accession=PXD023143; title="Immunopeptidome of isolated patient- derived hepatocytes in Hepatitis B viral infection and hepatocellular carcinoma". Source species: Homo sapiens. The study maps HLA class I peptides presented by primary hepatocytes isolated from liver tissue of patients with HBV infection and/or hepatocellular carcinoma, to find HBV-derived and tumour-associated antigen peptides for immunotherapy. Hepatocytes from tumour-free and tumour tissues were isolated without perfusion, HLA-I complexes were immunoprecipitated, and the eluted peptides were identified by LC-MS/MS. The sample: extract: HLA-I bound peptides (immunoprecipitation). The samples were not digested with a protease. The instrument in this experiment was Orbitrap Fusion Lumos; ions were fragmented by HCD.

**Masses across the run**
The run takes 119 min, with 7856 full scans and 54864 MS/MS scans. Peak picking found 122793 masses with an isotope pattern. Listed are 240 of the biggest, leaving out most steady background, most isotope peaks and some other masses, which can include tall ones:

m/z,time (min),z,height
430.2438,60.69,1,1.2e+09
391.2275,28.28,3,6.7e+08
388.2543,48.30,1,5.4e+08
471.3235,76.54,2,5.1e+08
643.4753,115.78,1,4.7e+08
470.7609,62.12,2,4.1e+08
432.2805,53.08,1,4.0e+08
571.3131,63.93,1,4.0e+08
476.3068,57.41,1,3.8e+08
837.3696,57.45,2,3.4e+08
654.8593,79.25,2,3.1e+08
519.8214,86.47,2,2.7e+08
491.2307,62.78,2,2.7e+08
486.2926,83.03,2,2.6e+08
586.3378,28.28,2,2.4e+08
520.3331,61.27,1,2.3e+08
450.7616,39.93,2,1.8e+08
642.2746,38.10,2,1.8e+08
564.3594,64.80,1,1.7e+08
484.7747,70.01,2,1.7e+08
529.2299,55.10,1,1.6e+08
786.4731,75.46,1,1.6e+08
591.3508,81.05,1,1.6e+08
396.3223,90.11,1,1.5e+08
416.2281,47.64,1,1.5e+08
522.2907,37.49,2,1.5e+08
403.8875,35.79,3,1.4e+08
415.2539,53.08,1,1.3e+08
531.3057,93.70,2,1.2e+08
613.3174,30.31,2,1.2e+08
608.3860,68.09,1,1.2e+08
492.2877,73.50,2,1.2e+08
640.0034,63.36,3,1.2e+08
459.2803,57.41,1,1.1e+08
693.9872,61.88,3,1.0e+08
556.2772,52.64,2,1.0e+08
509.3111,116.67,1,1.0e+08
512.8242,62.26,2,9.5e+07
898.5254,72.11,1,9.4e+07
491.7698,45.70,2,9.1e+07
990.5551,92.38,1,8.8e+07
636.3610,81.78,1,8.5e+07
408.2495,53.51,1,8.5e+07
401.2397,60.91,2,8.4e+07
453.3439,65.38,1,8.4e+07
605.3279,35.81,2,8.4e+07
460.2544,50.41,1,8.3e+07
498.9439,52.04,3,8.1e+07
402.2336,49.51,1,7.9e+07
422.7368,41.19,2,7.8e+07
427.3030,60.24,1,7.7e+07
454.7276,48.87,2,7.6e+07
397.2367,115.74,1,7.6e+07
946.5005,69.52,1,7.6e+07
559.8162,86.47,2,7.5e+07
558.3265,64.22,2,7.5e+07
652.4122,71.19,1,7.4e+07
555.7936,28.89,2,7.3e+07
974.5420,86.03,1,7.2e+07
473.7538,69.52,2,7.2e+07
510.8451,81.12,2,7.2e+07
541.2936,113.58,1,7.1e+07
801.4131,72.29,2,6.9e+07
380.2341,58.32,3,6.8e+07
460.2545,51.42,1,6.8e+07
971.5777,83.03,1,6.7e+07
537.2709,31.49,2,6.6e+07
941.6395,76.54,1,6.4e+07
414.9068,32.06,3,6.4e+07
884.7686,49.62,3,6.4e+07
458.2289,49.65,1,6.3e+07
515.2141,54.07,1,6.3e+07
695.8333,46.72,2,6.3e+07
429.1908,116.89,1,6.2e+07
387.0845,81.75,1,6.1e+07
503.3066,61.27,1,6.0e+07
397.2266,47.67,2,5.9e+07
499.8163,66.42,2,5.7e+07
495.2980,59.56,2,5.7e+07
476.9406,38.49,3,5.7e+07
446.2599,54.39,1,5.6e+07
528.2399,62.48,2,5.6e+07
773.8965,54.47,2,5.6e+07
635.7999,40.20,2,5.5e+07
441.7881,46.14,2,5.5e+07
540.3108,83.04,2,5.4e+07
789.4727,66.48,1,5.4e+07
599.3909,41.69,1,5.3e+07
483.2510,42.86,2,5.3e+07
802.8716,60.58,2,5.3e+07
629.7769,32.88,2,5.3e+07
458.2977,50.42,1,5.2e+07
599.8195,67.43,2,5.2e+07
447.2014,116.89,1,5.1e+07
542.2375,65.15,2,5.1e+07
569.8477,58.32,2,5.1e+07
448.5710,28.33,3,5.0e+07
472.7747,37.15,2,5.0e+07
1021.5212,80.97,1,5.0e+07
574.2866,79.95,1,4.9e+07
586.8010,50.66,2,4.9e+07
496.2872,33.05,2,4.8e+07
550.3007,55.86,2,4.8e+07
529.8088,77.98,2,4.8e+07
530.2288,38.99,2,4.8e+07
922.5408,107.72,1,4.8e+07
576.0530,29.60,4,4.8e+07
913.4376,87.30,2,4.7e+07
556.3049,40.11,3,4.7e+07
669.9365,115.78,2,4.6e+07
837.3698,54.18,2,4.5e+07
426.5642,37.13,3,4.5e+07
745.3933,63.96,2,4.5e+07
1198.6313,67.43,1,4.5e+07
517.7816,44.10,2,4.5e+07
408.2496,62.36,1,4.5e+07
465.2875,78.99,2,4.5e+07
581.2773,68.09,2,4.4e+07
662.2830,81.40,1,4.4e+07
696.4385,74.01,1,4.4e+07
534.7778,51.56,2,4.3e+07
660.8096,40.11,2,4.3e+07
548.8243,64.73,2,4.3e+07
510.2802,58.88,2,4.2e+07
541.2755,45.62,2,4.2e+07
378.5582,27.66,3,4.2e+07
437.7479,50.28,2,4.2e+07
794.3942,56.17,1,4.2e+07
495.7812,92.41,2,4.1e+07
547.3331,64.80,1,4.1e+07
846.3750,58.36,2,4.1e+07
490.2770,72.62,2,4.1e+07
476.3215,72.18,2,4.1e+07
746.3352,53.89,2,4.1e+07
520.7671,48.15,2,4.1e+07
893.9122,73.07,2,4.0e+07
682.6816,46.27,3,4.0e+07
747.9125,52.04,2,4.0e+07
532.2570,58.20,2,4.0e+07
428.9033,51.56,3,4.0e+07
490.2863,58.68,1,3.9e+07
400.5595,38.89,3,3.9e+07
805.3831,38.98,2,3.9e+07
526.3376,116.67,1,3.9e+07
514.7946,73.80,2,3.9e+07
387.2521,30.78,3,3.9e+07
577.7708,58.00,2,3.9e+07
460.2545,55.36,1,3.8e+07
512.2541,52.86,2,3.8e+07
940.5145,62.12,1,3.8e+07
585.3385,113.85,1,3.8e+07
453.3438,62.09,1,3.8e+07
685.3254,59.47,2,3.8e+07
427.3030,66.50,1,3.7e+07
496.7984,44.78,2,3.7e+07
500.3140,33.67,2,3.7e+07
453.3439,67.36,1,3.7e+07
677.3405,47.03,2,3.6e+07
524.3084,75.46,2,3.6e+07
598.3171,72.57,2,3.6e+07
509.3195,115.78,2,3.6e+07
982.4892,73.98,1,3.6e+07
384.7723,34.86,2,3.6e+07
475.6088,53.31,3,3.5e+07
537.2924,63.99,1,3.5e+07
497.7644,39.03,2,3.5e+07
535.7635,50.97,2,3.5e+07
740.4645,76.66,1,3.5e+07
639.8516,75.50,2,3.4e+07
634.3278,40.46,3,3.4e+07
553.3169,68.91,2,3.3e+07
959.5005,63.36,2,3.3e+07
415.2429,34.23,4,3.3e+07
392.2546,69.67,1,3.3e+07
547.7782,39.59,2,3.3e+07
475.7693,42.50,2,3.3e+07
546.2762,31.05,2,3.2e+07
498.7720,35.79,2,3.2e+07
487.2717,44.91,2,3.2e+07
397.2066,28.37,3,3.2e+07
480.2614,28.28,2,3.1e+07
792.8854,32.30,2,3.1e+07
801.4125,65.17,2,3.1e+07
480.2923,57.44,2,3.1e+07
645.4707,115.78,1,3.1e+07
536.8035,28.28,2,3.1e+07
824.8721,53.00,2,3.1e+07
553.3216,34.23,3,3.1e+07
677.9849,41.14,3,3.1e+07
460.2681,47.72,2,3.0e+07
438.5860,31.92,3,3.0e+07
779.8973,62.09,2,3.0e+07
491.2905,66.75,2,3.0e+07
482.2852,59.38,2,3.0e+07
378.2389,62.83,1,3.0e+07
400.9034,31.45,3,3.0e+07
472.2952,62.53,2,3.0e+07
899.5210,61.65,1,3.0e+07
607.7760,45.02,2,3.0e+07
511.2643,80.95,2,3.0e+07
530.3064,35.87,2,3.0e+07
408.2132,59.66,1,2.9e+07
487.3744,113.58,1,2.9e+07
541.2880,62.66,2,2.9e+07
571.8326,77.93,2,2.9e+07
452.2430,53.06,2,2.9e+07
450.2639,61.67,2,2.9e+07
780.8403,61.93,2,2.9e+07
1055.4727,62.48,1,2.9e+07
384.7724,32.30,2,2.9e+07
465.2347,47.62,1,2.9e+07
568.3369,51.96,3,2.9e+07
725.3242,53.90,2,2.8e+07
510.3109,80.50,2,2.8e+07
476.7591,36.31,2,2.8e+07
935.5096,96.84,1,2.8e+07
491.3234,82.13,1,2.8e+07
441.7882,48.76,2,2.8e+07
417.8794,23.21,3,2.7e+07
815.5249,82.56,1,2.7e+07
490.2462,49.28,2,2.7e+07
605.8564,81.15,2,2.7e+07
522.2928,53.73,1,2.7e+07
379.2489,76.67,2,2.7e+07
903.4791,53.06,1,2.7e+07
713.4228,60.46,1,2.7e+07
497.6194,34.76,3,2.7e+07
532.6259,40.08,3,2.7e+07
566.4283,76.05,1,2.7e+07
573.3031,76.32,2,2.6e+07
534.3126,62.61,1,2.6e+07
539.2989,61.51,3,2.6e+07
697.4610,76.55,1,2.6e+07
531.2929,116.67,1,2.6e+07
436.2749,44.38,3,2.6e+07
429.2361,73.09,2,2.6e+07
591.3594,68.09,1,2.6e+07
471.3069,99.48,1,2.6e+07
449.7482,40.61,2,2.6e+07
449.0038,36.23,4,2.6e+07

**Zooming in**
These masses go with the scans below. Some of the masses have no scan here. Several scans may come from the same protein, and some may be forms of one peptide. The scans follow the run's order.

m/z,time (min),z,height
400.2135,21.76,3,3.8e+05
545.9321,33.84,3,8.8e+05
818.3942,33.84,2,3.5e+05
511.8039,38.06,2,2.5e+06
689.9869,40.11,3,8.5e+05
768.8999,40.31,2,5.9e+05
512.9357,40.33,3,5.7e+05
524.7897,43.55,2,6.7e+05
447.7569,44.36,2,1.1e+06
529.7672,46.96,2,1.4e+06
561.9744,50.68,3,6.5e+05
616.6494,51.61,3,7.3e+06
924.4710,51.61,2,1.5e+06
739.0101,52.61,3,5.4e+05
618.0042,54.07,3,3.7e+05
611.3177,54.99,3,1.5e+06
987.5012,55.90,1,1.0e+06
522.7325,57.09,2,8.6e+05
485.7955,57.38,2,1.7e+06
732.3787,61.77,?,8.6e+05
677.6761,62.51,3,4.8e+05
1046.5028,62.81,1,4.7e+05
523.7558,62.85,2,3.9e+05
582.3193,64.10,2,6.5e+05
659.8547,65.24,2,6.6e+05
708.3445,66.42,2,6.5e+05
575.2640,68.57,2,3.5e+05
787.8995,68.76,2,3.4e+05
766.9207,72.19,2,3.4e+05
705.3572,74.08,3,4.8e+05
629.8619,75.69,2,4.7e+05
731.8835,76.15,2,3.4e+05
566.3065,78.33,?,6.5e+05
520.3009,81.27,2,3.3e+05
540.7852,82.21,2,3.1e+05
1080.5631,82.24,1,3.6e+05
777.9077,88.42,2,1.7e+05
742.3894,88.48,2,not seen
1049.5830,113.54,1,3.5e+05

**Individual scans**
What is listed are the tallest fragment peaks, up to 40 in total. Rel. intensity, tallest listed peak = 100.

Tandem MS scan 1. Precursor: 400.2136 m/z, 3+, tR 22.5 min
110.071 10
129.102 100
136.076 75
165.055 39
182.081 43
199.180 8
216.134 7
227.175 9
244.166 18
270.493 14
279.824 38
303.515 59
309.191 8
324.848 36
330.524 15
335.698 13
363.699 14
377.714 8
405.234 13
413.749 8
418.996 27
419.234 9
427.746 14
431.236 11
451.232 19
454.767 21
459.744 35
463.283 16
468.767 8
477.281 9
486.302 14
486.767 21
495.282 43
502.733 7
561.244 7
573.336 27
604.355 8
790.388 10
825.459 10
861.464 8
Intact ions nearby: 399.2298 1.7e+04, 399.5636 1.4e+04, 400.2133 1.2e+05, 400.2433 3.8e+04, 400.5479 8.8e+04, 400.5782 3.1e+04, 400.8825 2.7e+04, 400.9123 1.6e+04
Candidate: KTKQREM(ox)VY - 90%
What each peak is: 136.076 imm. Y | 182.081 y1 | 459.744 b7++ | 451.232 b7-NH3++ | 486.302 b4 | 377.714 b6-NH3++ | 561.244 int QREM(ox)

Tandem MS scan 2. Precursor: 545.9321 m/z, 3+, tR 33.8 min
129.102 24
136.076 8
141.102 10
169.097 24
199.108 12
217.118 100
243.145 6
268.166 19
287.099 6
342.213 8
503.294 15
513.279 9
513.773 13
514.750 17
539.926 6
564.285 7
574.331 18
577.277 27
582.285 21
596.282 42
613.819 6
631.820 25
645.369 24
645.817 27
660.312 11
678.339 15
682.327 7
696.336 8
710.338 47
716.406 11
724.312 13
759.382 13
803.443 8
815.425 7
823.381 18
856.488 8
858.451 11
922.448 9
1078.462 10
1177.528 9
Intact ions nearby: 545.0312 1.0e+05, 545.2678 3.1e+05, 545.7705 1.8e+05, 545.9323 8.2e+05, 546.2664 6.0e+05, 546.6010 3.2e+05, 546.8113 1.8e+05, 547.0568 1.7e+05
Candidate: GGKVM(ox)DRPGNYVEPT - 90%
What each peak is: 217.118 y2 | 710.338 b13++ | 596.282 b11++ | 645.817 b12++ | 514.750 b10++ | 199.108 y2-H2O | 342.213 b4 | 136.076 imm. Y | 539.926 precursor-H2O+++ | 243.145 b3

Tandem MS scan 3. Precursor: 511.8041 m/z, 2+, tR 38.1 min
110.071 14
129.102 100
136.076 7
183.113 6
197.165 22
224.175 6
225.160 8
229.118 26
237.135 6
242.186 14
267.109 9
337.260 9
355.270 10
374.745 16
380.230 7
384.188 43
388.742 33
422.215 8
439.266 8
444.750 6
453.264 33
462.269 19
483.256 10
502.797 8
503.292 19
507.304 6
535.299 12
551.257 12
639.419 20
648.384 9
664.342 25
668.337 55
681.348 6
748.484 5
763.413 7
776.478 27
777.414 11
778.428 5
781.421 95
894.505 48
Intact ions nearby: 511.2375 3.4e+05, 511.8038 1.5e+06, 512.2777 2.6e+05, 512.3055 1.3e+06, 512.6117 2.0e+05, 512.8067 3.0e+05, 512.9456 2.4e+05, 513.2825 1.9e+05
Candidate: KLIGQVHEV - 99%
What each peak is: 781.421 y7 | 668.337 y6 | 894.505 y8 | 384.188 y3 | 453.264 b8++ | 388.742 b7++ | 776.478 b7 | 229.118 y2-H2O | 639.419 b6 | 503.292 precursor-NH3++ | 110.071 imm. H | 242.186 b2 | 355.270 b3 | 483.256 y4 | 267.109 int HE | 337.260 b3-H2O | 225.160 b2-NH3 | 422.215 int GQVH | 502.797 precursor-H2O++ | 380.230 b7-NH3++ | 763.413 y7-H2O | 224.175 b2-H2O | 444.750 b8-NH3++ | 237.135 int VH | 748.484 a7

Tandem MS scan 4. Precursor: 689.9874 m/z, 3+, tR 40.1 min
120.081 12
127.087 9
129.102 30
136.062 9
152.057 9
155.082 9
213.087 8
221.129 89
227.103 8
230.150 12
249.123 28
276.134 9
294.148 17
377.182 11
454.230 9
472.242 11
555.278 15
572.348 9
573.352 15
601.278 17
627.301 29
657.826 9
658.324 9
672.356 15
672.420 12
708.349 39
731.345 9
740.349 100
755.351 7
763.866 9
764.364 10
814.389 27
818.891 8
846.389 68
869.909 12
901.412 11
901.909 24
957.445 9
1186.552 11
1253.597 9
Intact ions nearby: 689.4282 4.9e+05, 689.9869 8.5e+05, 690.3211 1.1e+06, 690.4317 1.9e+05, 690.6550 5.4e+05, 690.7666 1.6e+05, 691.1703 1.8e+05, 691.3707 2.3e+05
Candidate: TFQPDPEPREYGQTQKM(ox) - 90%
What each peak is: 740.349 y12++ | 221.129 a2 | 846.389 y14++ | 708.349 y12-CH4SO++ | 627.301 y10++ | 249.123 b2 | 814.389 y14-CH4SO++ | 901.909 y15-NH3++ | 294.148 y2 | 120.081 imm. F | 230.150 y2-CH4SO | 377.182 b3 | 901.412 y15-H2O++ | 1253.597 y10 | 276.134 int FQ | 731.345 y12-H2O++ | 213.087 int PD | 227.103 int PE

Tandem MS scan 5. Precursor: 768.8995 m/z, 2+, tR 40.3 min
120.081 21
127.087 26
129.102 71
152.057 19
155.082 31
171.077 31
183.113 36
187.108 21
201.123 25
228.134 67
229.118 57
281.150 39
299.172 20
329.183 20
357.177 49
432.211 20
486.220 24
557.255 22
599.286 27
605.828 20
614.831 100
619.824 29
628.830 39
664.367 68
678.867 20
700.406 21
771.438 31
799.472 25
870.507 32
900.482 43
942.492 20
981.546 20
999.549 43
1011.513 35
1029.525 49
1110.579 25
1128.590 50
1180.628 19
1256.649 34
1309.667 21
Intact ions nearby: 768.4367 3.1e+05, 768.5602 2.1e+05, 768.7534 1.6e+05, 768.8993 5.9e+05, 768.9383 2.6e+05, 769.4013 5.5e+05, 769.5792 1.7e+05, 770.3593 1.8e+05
Candidate: GAVEEAKKEGGTVVY - 90%
What each peak is: 228.134 b3 | 357.177 b4 | 628.830 b13++ | 281.150 y2 | 1256.649 b13 | 619.824 b13-H2O++ | 486.220 b5 | 557.255 b6 | 1309.667 y12 | 942.492 b9 | 329.183 a4 | 1180.628 y11

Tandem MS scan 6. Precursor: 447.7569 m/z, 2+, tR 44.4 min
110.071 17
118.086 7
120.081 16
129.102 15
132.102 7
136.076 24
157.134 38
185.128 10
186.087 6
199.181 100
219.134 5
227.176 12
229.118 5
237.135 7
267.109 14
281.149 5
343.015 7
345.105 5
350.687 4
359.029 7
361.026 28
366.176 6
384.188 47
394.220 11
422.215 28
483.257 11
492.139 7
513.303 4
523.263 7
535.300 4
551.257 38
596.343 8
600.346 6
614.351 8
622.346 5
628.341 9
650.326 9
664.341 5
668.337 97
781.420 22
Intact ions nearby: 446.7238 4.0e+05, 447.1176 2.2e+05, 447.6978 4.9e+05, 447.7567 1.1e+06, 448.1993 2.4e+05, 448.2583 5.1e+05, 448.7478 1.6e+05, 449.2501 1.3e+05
Against scan 3, this peptide measures about 128.09 Da lighter. Shared peaks include that scan's y3, y4, y6 and y7. Shifted by that mass: scan 3's b3 to 227.176 (b2 here).
Candidate: LIGQVHEV - 99%
What each peak is: 199.181 a2 | 668.337 y6 | 384.188 y3 | 422.215 int GQVH | 781.420 y7 | 110.071 imm. H | 267.109 int HE | 227.176 b2 | 483.257 y4 | 650.326 y6-H2O | 237.135 int VH | 118.086 y1 | 366.176 y3-H2O | 186.087 int GQ | 229.118 y2-H2O

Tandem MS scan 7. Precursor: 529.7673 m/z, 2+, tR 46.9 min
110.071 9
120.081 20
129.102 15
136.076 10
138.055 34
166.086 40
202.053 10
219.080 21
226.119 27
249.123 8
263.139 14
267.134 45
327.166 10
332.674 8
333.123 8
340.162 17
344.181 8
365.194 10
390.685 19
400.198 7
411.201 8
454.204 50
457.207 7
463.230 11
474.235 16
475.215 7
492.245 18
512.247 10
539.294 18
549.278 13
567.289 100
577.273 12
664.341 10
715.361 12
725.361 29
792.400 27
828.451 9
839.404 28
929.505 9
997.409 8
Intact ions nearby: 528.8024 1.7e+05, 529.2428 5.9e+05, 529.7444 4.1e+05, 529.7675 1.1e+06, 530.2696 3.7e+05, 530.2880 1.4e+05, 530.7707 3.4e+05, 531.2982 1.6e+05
Candidate: TTHNIPQTF - 99%
What each peak is: 567.289 b5 | 454.204 b4 | 267.134 y2 | 166.086 y1 | 839.404 y7-NH3 | 792.400 b7 | 226.119 int PQ | 120.081 imm. F | 492.245 y4 | 539.294 a5 | 340.162 b3 | 474.235 y4-H2O | 549.278 b5-H2O | 365.194 int HNI | 664.341 b6 | 327.166 int PQT | 110.071 imm. H | 249.123 y2-H2O | 332.674 b6++ | 475.215 y4-NH3

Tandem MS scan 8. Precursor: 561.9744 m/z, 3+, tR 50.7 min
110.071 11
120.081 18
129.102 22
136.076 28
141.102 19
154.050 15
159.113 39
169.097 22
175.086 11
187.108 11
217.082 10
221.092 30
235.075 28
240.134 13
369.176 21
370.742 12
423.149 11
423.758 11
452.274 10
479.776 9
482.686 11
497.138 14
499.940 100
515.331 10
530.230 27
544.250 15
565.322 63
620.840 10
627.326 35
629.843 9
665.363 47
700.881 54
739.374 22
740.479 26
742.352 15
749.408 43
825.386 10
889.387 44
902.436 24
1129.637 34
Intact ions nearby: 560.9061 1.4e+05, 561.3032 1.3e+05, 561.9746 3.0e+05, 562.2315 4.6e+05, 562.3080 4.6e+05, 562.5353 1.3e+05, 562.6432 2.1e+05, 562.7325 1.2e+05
Candidate: SVPAAEPEYPKGIRAV - 99%
What each peak is: 499.940 y14+++ | 565.322 y10++ | 700.881 y13++ | 665.363 y12++ | 749.408 y14++ | 159.113 a2 | 1129.637 y10 | 136.076 imm. Y | 740.479 y7 | 169.097 b2-H2O | 369.176 int PAAE | 240.134 int PAA | 370.742 y7++ | 187.108 b2 | 452.274 y8++ | 620.840 y11-H2O++ | 515.331 y5 | 629.843 y11++

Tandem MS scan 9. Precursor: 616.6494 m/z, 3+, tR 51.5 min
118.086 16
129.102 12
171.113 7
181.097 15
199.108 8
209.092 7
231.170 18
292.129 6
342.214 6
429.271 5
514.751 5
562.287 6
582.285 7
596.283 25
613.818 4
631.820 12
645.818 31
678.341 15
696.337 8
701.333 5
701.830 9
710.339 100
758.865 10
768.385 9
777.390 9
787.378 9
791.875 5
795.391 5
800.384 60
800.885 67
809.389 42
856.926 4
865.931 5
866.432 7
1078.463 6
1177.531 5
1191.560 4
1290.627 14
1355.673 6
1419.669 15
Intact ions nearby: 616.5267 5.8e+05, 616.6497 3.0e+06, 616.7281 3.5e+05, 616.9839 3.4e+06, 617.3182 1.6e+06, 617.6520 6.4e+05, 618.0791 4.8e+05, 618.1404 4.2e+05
Against scan 2, the neutral mass is about 212.15 Da heavier. The peaks in common include that scan's b4, b10++, b11++, b12++ and b13++. Shifted by that mass: scan 2's y2 to 429.271 (y4 here).
Candidate: GGKVM(ox)DRPGNYVEPTIV - 99%
What each peak is: 710.339 b13++ | 800.885 b15-H2O++ isotope | 800.384 b15-H2O++ | 809.389 b15++ | 645.818 b12++ | 596.283 b11++ | 231.170 y2 | 118.086 y1 | 1419.669 b13 | 181.097 int PT-H2O | 1290.627 b12 | 758.865 b14++ | 701.830 b13-NH3++ | 199.108 int PT | 171.113 int PT-CO | 866.432 b16++ isotope | 342.214 b4 | 1355.673 b13-CH4SO | 865.931 b16++ | 514.751 b10++ | 701.333 b13-H2O++ | 429.271 y4 | 856.926 b16-H2O++ | 1191.560 b11

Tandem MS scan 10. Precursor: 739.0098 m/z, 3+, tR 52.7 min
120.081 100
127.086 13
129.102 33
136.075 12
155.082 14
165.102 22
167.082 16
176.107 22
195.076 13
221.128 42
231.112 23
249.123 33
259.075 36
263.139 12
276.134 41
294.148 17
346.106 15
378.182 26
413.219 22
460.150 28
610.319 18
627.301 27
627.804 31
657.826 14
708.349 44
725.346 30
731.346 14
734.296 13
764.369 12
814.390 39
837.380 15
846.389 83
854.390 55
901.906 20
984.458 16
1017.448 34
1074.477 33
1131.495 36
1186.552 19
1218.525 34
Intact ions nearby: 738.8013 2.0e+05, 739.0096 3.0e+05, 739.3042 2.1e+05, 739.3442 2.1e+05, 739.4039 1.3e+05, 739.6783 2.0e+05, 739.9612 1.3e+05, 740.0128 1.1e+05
Against scan 4, this peptide measures about 147.07 Da heavier. Recurring here: that scan's y2, y10++ and y14++.
Candidate: FTFQPDPEPREYGQTQKM(ox) - 60%
What each peak is: 120.081 imm. F | 846.389 y14++ | 221.128 a2 | 814.390 y14-CH4SO++ | 249.123 b2 | 627.804 y10++ isotope | 627.301 y10++ | 378.182 b3-H2O | 231.112 b2-H2O | 901.906 y15-NH3++ | 294.148 y2 | 837.380 y14-H2O++ | 731.346 y12-H2O++ | 136.075 imm. Y

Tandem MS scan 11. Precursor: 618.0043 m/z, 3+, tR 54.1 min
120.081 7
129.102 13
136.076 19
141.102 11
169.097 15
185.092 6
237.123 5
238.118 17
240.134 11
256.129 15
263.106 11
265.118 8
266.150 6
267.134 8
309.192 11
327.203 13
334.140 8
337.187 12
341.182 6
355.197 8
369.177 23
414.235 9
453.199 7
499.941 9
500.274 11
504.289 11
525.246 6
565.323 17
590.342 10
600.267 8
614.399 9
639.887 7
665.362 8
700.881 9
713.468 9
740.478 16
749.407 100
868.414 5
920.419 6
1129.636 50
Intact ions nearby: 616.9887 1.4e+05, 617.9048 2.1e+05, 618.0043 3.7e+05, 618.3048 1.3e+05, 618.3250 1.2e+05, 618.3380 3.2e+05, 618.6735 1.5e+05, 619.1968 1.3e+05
Compared with scan 8, the neutral mass is about 168.09 Da heavier. The peaks in common include scan 8's y7, y10, y10++, y12++, y13++ and y14++. Moved by the same mass: that scan's b2 to 355.197 (b4 here).
Candidate: APSVPAAEPEYPKGIRAV - 90%
What each peak is: 749.407 y14++ | 1129.636 y10 | 369.177 int PAAE | 136.076 imm. Y | 565.323 y10++ | 238.118 b3-H2O | 740.478 y7 | 169.097 b2 | 256.129 b3 | 327.203 a4 | 337.187 b4-H2O | 240.134 int PAA | 141.102 a2 | 700.881 y13++ | 665.362 y12++ | 355.197 b4 | 185.092 int PS

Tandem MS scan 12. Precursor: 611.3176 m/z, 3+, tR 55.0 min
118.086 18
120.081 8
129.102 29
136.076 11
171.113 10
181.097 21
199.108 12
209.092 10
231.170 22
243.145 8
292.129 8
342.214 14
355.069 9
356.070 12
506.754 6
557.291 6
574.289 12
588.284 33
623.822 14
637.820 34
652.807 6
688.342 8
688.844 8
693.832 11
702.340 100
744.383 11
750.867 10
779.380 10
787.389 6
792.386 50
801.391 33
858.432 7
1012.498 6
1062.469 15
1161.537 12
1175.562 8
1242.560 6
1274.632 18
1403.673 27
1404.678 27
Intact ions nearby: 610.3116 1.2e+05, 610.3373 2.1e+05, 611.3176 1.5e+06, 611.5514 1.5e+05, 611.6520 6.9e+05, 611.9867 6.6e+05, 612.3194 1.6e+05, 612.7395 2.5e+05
Compared with scan 9, this peptide measures about 16.00 Da lighter. Recurring here: scan 9's b4, y1 and y2. Moved by the same mass, divided by the ion's charge: scan 9's b10++ to 506.754, b11 to 1175.562, b12 to 1274.632, b12++ to 637.820, b13 to 1403.673.
Candidate: GGKVMDRPGNYVEPTIV - 99%
What each peak is: 702.340 b13++ | 792.386 b15-H2O++ | 637.820 b12++ | 588.284 b6 | 801.391 b15++ | 1404.678 b13 isotope | 1403.673 b13 | 231.170 y2 | 181.097 int PT-H2O | 1274.632 b12 | 118.086 y1 | 342.214 b4 | 199.108 int PT | 693.832 b13-NH3++ | 136.076 imm. Y | 744.383 b7 | 171.113 int PT-CO | 750.867 b14++ | 1175.562 b11 | 243.145 b3 | 506.754 b10++ | 1012.498 b10

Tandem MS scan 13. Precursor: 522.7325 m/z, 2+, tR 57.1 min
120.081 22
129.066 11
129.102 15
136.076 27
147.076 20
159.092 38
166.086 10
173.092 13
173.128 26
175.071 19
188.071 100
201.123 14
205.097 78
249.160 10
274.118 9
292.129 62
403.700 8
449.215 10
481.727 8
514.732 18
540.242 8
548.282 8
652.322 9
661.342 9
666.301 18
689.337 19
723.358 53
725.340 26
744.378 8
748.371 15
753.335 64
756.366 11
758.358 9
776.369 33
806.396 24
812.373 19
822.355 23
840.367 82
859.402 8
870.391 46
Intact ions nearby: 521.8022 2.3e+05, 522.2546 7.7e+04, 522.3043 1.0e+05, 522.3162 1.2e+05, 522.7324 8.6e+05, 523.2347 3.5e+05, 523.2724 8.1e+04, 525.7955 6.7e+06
Candidate: SSM(ox)ARGFSW - 99%
What each peak is: 840.367 b8 | 205.097 y1 | 753.335 b7 | 292.129 y2 | 723.358 y6 | 870.391 y7 | 159.092 imm. W | 776.369 b8-CH4SO | 725.340 a7 | 806.396 y7-CH4SO | 822.355 b8-H2O | 120.081 imm. F | 147.076 a2 | 175.071 b2 | 689.337 b7-CH4SO | 812.373 a8 | 652.322 y5 | 274.118 y2-H2O

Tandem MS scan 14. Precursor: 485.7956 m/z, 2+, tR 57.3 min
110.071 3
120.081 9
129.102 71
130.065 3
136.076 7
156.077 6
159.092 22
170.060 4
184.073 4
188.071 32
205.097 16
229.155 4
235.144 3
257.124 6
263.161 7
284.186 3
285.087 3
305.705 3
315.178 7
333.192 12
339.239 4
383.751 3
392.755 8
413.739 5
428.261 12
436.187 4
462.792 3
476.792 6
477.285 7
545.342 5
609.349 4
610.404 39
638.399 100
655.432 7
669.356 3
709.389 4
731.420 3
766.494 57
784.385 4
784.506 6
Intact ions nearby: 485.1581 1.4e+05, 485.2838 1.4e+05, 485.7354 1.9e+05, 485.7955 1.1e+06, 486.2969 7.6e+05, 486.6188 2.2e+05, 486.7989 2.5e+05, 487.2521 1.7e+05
Candidate: SARLPLKW - 99%
What each peak is: 638.399 b6 | 766.494 b7 | 610.404 a6 | 159.092 imm. W | 205.097 y1 | 428.261 b4 | 333.192 y2 | 315.178 b3 | 263.161 b5++ | 477.285 precursor-NH3++ | 476.792 precursor-H2O++ | 339.239 int PLK | 383.751 b7++

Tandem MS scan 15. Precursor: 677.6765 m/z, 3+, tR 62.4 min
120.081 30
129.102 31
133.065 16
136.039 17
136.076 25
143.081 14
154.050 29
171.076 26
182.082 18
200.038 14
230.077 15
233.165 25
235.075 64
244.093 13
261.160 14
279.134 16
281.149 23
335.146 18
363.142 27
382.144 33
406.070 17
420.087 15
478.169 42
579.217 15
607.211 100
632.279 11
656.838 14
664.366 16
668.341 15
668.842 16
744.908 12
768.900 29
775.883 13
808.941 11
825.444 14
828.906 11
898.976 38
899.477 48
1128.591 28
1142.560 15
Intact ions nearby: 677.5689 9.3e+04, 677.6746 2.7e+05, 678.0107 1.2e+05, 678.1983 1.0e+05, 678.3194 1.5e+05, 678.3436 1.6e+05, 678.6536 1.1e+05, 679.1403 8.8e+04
Candidate: SM(ox)FLGAVEEAKKEGGTVVY - 90%
What each peak is: 235.075 b2 | 899.477 y17++ isotope | 898.976 y17++ | 382.144 b3 | 120.081 imm. F | 768.900 y15++ | 171.076 b2-CH4SO | 136.076 imm. Y | 281.149 y2 | 182.082 y1 | 825.444 y16++ | 775.883 b15++ | 244.093 int EGG

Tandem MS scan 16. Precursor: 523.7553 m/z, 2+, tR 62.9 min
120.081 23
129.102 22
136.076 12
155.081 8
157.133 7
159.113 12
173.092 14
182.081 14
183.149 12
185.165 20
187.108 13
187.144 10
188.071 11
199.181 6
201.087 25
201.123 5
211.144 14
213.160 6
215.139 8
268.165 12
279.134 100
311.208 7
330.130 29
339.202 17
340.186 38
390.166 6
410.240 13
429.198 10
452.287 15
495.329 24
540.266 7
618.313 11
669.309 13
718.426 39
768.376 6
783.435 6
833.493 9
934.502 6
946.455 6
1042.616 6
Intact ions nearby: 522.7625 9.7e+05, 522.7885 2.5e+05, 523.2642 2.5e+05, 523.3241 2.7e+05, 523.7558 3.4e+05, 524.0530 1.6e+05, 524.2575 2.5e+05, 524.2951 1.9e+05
Candidate: AEEVPIEPY - 99%
What each peak is: 279.134 y2 | 340.186 int PIE | 330.130 b3 | 201.087 b2 | 182.081 y1 | 173.092 a2 | 136.076 imm. Y | 618.313 y5 | 429.198 b4 | 768.376 b7 | 390.166 y3-H2O

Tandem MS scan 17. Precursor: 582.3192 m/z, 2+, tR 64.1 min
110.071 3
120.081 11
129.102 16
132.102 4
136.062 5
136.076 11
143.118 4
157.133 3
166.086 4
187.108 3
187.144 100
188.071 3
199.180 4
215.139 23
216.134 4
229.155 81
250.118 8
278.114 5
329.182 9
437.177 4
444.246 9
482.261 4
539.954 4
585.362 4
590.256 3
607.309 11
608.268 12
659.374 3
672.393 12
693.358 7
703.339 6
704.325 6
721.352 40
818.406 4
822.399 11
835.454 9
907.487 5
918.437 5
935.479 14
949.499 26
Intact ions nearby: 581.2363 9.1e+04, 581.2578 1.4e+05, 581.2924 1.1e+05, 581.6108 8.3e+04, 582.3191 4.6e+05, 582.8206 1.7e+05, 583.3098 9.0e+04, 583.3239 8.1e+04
Candidate: TINYSKDLPL - 99%
What each peak is: 187.144 a2 | 229.155 y2 | 949.499 y8 | 215.139 b2 | 935.479 b8 | 672.393 y6 | 136.076 imm. Y | 822.399 b7 | 329.182 b3 | 444.246 int SKDL | 835.454 y7 | 250.118 int NY-CO | 278.114 int NY | 907.487 a8 | 132.102 y1 | 585.362 y5 | 216.134 int SK

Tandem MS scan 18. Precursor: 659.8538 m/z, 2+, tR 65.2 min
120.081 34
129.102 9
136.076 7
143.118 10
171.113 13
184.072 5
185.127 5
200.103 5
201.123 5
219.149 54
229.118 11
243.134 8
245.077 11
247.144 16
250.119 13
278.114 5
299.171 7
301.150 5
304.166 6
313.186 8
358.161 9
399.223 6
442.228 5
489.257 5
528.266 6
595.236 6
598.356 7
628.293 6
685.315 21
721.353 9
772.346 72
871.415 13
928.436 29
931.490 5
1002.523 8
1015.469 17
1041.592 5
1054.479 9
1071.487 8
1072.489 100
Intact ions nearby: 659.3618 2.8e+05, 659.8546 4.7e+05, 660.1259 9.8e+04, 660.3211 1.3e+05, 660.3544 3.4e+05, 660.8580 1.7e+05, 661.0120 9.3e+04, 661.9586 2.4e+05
Candidate: NYSKDLPLAQGI - 90%
What each peak is: 250.119 a2 | 171.113 y2-H2O | 721.353 b6 | 1002.523 b9 | 598.356 y6 | 299.171 y3-H2O | 136.076 imm. Y | 931.490 b8 | 278.114 b2 | 1041.592 y10

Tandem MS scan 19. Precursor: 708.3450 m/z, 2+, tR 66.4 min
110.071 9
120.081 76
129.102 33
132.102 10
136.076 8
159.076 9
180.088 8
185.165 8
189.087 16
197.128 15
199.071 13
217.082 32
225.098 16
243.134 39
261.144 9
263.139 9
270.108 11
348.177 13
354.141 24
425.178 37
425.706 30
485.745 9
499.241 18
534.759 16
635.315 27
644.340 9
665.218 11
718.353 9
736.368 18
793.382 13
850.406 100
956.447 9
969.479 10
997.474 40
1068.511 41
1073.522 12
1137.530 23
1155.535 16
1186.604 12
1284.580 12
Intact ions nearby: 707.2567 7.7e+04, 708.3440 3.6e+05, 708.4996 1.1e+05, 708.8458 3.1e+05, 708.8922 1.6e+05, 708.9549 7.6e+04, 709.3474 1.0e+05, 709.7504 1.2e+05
Candidate: SHEAPLTGGFASEI - 99%
What each peak is: 850.406 b9 | 120.081 imm. F | 1068.511 b11 | 997.474 b10 | 243.134 y2-H2O | 425.178 b4 | 217.082 int SE | 425.706 b9++ | 635.315 b6 | 354.141 b3 | 1137.530 b12-H2O | 499.241 b10++ | 736.368 b7 | 189.087 int SE-CO | 1155.535 b12 | 225.098 b2 | 534.759 b11++ | 793.382 b8 | 199.071 int SE-H2O | 348.177 y3 | 1284.580 b13 | 132.102 y1 | 969.479 a10 | 261.144 y2 | 110.071 imm. H | 718.353 b7-H2O | 159.076 int TG

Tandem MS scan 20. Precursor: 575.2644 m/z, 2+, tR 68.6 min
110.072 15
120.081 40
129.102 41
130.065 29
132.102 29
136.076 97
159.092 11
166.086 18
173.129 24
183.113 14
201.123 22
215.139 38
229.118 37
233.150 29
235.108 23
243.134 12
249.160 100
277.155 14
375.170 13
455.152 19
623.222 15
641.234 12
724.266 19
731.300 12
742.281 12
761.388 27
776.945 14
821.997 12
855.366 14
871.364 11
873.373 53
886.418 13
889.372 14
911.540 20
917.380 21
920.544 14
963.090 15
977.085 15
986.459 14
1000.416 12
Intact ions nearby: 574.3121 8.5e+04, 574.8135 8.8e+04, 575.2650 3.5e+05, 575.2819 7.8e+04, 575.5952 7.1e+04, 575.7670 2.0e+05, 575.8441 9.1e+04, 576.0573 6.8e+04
Candidate: YIDDHSWTL - 99%
What each peak is: 249.160 a2 | 136.076 imm. Y | 873.373 y7 | 215.139 y2-H2O | 229.118 int ID | 132.102 y1 | 233.150 y2 | 201.123 int ID-CO | 917.380 b7 | 455.152 int DDHS | 110.072 imm. H | 277.155 b2 | 986.459 y8 | 855.366 y7-H2O | 1000.416 b8-H2O | 731.300 b6 | 159.092 imm. W

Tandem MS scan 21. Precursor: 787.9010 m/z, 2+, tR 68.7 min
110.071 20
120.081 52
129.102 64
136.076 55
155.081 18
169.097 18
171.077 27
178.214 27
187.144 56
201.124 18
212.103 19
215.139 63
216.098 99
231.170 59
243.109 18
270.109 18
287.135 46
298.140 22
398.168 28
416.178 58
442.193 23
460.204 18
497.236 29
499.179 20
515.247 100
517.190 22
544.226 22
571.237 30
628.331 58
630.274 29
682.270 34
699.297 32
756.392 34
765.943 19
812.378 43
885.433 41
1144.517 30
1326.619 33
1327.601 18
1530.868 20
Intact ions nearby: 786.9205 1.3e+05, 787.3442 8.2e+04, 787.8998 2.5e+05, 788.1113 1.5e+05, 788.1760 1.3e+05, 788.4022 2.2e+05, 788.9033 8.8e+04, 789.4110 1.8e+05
Candidate: SQAEVIQEGSDVTLV - 99%
What each peak is: 515.247 b5 | 216.098 b2 | 215.139 int TL | 231.170 y2 | 628.331 b6 | 416.178 b4 | 187.144 int TL-CO | 287.135 b3 | 885.433 b8 | 756.392 b7 | 1326.619 b13-H2O | 1144.517 b11 | 497.236 b5-H2O | 398.168 b4-H2O | 201.124 int VT | 270.109 b3-NH3 | 1327.601 b13-NH3

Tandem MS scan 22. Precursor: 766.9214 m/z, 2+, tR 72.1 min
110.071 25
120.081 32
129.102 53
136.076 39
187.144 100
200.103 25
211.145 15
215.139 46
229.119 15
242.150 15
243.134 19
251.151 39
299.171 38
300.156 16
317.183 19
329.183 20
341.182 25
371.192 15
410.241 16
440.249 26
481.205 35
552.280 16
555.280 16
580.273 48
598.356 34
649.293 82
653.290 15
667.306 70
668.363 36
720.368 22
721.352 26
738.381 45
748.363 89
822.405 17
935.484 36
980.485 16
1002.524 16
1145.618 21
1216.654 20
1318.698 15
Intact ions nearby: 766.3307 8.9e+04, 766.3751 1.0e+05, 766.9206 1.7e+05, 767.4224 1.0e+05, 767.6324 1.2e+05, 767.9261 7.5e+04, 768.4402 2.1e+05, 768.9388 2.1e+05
Compared with scan 18, this peptide measures about 214.14 Da heavier. Recurring here: that scan's y6. Shifted by that mass: that scan's b6 to 935.484 (b8 here), b8 to 1145.618 (b10 here), b9 to 1216.654 (b11 here).
Candidate: TINYSKDLPLAQGI - 90%
What each peak is: 187.144 a2 | 215.139 b2 | 136.076 imm. Y | 299.171 y3-H2O | 935.484 b8 | 598.356 y6 | 1145.618 b10 | 329.183 b3 | 1216.654 b11 | 317.183 y3 | 822.405 b7 | 300.156 y3-NH3 | 410.241 int PLAQ | 371.192 y4-NH3 | 1318.698 y12

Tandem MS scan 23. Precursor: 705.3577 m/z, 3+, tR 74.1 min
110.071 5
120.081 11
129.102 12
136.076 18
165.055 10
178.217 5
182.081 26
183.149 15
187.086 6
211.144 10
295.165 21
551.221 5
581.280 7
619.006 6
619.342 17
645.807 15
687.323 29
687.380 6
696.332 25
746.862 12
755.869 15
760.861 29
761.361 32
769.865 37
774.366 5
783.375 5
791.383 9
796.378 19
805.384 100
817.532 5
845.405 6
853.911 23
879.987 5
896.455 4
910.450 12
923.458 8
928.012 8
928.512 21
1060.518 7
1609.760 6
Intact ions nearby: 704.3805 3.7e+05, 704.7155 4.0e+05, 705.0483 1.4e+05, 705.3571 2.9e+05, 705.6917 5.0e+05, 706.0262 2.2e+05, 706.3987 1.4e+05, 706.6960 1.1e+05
Candidate: TGLGHDASIAHTETFAPILY - 99%
What each peak is: 805.384 b16++ | 769.865 b15++ | 761.361 b15-H2O++ isotope | 760.861 b15-H2O++ | 687.323 b14-H2O++ | 182.081 y1 | 696.332 b14++ | 853.911 b17++ | 295.165 y2 | 796.378 b16-H2O++ | 136.076 imm. Y | 183.149 int PI-CO | 645.807 b13++ | 910.450 b18++ | 120.081 imm. F | 211.144 int PI | 923.458 b10 | 581.280 b12++ | 1060.518 b11 | 1609.760 b16 | 110.071 imm. H

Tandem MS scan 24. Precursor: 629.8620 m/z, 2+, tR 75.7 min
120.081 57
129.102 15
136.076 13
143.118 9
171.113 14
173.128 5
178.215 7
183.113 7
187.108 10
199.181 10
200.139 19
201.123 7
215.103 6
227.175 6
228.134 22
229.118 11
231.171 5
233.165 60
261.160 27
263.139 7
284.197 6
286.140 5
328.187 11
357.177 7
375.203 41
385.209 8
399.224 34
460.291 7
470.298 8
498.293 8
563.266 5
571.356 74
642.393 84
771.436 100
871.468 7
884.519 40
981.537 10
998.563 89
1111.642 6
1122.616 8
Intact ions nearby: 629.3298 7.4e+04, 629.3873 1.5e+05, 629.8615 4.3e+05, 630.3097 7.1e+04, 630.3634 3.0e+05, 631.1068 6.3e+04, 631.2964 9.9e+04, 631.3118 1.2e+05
Candidate: FLNLEAPISRV - 99%
What each peak is: 771.436 y7 | 998.563 y9 | 642.393 y6 | 571.356 y5 | 233.165 a2 | 120.081 imm. F | 375.203 b3 | 884.519 y8 | 261.160 b2 | 228.134 int LN | 200.139 int LN-CO | 981.537 y9-NH3 | 183.113 int IS-H2O | 357.177 int NLE | 201.123 int IS | 1111.642 y10 | 173.128 int IS-CO

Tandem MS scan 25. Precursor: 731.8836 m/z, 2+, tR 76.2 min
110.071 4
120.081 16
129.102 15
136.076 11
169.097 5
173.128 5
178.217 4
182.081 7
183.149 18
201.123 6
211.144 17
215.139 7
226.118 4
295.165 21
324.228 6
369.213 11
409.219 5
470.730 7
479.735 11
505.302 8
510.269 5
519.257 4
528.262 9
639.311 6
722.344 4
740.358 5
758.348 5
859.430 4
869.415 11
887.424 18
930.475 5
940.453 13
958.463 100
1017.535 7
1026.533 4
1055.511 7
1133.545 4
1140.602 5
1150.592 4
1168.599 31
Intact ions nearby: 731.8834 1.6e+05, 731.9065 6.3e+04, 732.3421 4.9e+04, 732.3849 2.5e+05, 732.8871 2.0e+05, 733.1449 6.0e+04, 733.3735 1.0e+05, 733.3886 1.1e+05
Against scan 23, this peptide measures about 651.30 Da lighter. The peaks in common include that scan's y1 and y2. Moved by the same mass, divided by the ion's charge: scan 23's b11 to 409.219 (b4 here), b16 to 958.463 (b9 here), b16++ to 479.735 (b9++ here), b17++ to 528.262 (b10++ here).
Candidate: SIAHTETFAPILY - 99%
What each peak is: 958.463 b9 | 1168.599 b11 | 295.165 y2 | 183.149 int PI-CO | 887.424 b8 | 211.144 int PI | 120.081 imm. F | 940.453 b9-H2O | 479.735 b9++ | 869.415 b8-H2O | 136.076 imm. Y | 528.262 b10++ | 505.302 y4 | 182.081 y1 | 1055.511 b10 | 470.730 b9-H2O++ | 324.228 int PIL | 639.311 b6 | 201.123 b2 | 409.219 b4 | 173.128 a2 | 169.097 int AP | 510.269 b5 | 1140.602 a11 | 740.358 b7 | 1150.592 b11-H2O | 722.344 b7-H2O | 110.071 imm. H | 519.257 b10-H2O++ | 859.430 a8

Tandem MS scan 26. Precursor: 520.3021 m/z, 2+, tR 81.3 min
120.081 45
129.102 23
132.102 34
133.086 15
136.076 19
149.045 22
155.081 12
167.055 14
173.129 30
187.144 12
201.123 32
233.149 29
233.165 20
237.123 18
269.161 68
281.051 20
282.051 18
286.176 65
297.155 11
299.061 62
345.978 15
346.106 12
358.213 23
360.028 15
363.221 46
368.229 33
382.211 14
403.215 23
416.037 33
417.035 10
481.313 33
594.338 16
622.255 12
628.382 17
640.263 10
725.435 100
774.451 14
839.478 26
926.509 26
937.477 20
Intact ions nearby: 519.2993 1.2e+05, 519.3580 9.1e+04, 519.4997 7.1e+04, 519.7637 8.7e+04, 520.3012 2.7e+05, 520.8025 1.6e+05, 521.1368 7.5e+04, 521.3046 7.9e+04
Candidate: LSNPFLVHI - 99%
What each peak is: 725.435 y6 | 269.161 y2 | 363.221 y6++ | 120.081 imm. F | 132.102 y1 | 368.229 y3 | 481.313 y4 | 201.123 b2 | 173.129 a2 | 839.478 y7 | 926.509 y8 | 358.213 int PFL | 628.382 y5 | 594.338 int PFLVH | 297.155 b3-H2O

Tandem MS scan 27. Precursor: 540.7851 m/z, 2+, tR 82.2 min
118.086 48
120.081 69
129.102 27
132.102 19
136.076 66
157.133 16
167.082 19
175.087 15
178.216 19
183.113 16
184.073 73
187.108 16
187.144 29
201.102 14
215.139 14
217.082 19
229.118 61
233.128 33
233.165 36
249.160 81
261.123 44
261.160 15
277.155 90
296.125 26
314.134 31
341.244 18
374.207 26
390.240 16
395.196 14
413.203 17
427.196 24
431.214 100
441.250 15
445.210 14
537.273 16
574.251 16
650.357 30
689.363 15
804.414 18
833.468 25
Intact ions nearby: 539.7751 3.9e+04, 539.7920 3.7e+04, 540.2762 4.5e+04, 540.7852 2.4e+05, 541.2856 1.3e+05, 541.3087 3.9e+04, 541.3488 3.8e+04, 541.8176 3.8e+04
Candidate: YLLPYPSEV - 99%
What each peak is: 431.214 y4 | 277.155 b2 | 249.160 a2 | 136.076 imm. Y | 229.118 y2-H2O | 118.086 y1 | 261.123 int PY | 233.128 int PY-CO | 314.134 int PSE | 650.357 b5 | 296.125 int PSE-H2O | 374.207 int LPY | 217.082 int SE | 804.414 y7 | 413.203 y4-H2O | 390.240 b3 | 574.251 int PYPSE | 445.210 int PYPS

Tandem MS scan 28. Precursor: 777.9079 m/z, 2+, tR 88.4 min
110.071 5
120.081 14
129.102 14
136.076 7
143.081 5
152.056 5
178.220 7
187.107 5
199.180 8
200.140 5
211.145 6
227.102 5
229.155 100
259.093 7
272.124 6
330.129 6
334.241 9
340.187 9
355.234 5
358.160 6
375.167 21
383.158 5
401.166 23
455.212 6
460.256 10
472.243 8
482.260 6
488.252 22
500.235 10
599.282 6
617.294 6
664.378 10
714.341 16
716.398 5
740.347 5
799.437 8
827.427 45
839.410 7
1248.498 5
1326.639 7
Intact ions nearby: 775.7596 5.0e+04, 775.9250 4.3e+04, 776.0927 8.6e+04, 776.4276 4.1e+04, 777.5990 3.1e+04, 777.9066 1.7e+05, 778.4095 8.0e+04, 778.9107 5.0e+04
Candidate: AAEEVPIEPYNIPL - 90%
What each peak is: 229.155 y2 | 827.427 y7-H2O | 401.166 b4 | 488.252 int PYNI | 375.167 int PYN | 714.341 int PIEPYN | 500.235 b5 | 340.187 int PIE | 472.243 a5 | 839.410 b8 | 259.093 int EE | 136.076 imm. Y | 358.160 int EEV | 330.129 int AEE | 455.212 int EEVP | 211.145 y2-H2O | 272.124 b3 | 227.102 int EP | 383.158 b4-H2O | 143.081 b2 | 716.398 y6

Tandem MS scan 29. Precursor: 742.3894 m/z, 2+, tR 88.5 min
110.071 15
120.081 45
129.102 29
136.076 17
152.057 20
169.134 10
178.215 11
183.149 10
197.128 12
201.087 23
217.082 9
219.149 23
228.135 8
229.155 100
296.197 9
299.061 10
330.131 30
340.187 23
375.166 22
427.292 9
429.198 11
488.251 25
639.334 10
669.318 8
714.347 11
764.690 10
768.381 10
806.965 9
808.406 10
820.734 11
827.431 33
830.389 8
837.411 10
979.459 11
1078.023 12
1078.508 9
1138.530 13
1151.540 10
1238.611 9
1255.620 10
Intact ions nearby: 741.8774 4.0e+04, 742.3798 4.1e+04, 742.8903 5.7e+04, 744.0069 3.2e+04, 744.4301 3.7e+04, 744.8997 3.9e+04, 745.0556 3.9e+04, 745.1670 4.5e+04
Against scan 28, this peptide measures about 71.04 Da lighter. Recurring here: that scan's y2. Shifted by that mass: scan 28's b3 to 201.087 (b2 here), b4 to 330.131 (b3 here), b5 to 429.198 (b4 here), b8 to 768.381 (b7 here).
Candidate: AEEVPIEPYNIPL - 99%
What each peak is: 229.155 y2 | 827.431 y7-H2O | 330.131 b3 | 488.251 int PYNI | 340.187 int PIE | 201.087 b2 | 375.166 int PYN | 136.076 imm. Y | 714.347 int PIEPYN | 429.198 b4 | 1255.620 b11 | 768.381 b7 | 639.334 b6

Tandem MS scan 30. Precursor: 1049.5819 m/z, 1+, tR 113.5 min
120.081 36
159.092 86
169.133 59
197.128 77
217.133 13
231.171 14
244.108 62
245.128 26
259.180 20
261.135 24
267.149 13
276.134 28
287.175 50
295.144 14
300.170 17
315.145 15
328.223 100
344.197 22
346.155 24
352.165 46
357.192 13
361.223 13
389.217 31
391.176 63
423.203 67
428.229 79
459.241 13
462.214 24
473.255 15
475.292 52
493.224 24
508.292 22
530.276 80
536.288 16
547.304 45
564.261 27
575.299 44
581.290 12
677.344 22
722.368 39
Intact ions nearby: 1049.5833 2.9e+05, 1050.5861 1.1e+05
Candidate: ALWGFFPVL - 99%
What each peak is: 328.223 y3 | 159.092 imm. W | 428.229 b4 | 391.176 int WGF | 475.292 y4 | 352.165 int GFF | 547.304 a5 | 575.299 b5 | 722.368 b6 | 120.081 imm. F | 344.197 int FPV | 231.171 y2 | 357.192 int LWG

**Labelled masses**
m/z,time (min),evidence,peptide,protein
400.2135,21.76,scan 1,KTKQREM(ox)VY,TSC2
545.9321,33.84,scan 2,GGKVM(ox)DRPGNYVEPT,ALDH7A1
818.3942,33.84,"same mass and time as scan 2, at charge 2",GGKVM(ox)DRPGNYVEPT,ALDH7A1
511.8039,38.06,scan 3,KLIGQVHEV,FRY
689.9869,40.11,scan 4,TFQPDPEPREYGQTQKM(ox),BCKDHB
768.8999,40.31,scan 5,GAVEEAKKEGGTVVY,ALDH7A1
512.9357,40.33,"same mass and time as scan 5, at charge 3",GAVEEAKKEGGTVVY,ALDH7A1
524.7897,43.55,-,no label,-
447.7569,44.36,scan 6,LIGQVHEV,FRY
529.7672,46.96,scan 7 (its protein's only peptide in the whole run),TTHNIPQTF,PRDM2 (rests on one peptide)
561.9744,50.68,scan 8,SVPAAEPEYPKGIRAV,AK2
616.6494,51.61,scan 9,GGKVM(ox)DRPGNYVEPTIV,ALDH7A1
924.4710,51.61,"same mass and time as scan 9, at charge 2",GGKVM(ox)DRPGNYVEPTIV,ALDH7A1
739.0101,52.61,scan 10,FTFQPDPEPREYGQTQKM(ox) (uncertain),"BCKDHB, if the peptide is right"
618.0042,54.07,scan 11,APSVPAAEPEYPKGIRAV,AK2
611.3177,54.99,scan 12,GGKVMDRPGNYVEPTIV,ALDH7A1
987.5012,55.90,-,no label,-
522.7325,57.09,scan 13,SSM(ox)ARGFSW,AOC3
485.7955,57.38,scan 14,SARLPLKW,FLT4
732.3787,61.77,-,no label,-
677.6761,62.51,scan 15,SM(ox)FLGAVEEAKKEGGTVVY,ALDH7A1
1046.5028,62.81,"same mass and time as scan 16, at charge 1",AEEVPIEPY,BCKDHB
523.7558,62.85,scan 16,AEEVPIEPY,BCKDHB
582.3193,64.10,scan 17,TINYSKDLPL,ALDH7A1
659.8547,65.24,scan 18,NYSKDLPLAQGI,ALDH7A1
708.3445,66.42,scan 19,SHEAPLTGGFASEI,BCKDHB
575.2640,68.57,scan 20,YIDDHSWTL,GRB14
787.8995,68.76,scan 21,SQAEVIQEGSDVTLV,BCKDHB
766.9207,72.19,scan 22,TINYSKDLPLAQGI,ALDH7A1
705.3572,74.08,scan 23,TGLGHDASIAHTETFAPILY,ALDH7A1
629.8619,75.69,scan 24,FLNLEAPISRV,BCKDHB
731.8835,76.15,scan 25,SIAHTETFAPILY,ALDH7A1
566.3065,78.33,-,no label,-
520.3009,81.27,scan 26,LSNPFLVHI,FLT4
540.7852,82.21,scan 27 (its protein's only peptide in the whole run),YLLPYPSEV,PIK3C2G (rests on one peptide)
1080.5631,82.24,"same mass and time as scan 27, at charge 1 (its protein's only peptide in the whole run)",YLLPYPSEV,PIK3C2G (rests on one peptide)
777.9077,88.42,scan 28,AAEEVPIEPYNIPL,BCKDHB
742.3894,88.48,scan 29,AEEVPIEPYNIPL,BCKDHB
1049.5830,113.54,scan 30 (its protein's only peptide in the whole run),ALWGFFPVL,EMC7 (rests on one peptide)

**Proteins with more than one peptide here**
- Scans 2, 5, 9, 12, 15, 17, 18, 22, 23 and 25: 9 peptides of Alpha-aminoadipic semialdehyde dehydrogenase (ALDH7A1, P49419). These scans cover residues 379-434 and 523-536 of its 539 residues.
- Scans 3 and 6: 2 peptides of Protein furry homolog (FRY, Q5TBA9). These scans cover residues 2847-2855 of its 3013 residues.
- Scans 4, 16, 19, 21, 24, 28 and 29: 7 peptides of 2-oxoisovalerate dehydrogenase subunit beta, mitochondrial (BCKDHB, P21953). These scans cover residues 55-71, 247-275, 328-341 and 350-360 of its 392 residues. Scan 10 may belong here too.
- Scans 8 and 11: 2 peptides of Adenylate kinase 2, mitochondrial (AK2, P54819). These scans cover residues 2-19 of its 239 residues.
- Scans 14 and 26: 2 peptides of Vascular endothelial growth factor receptor 3 (FLT4, P35916). These scans cover residues 216-224 and 1073-1080 of its 1363 residues.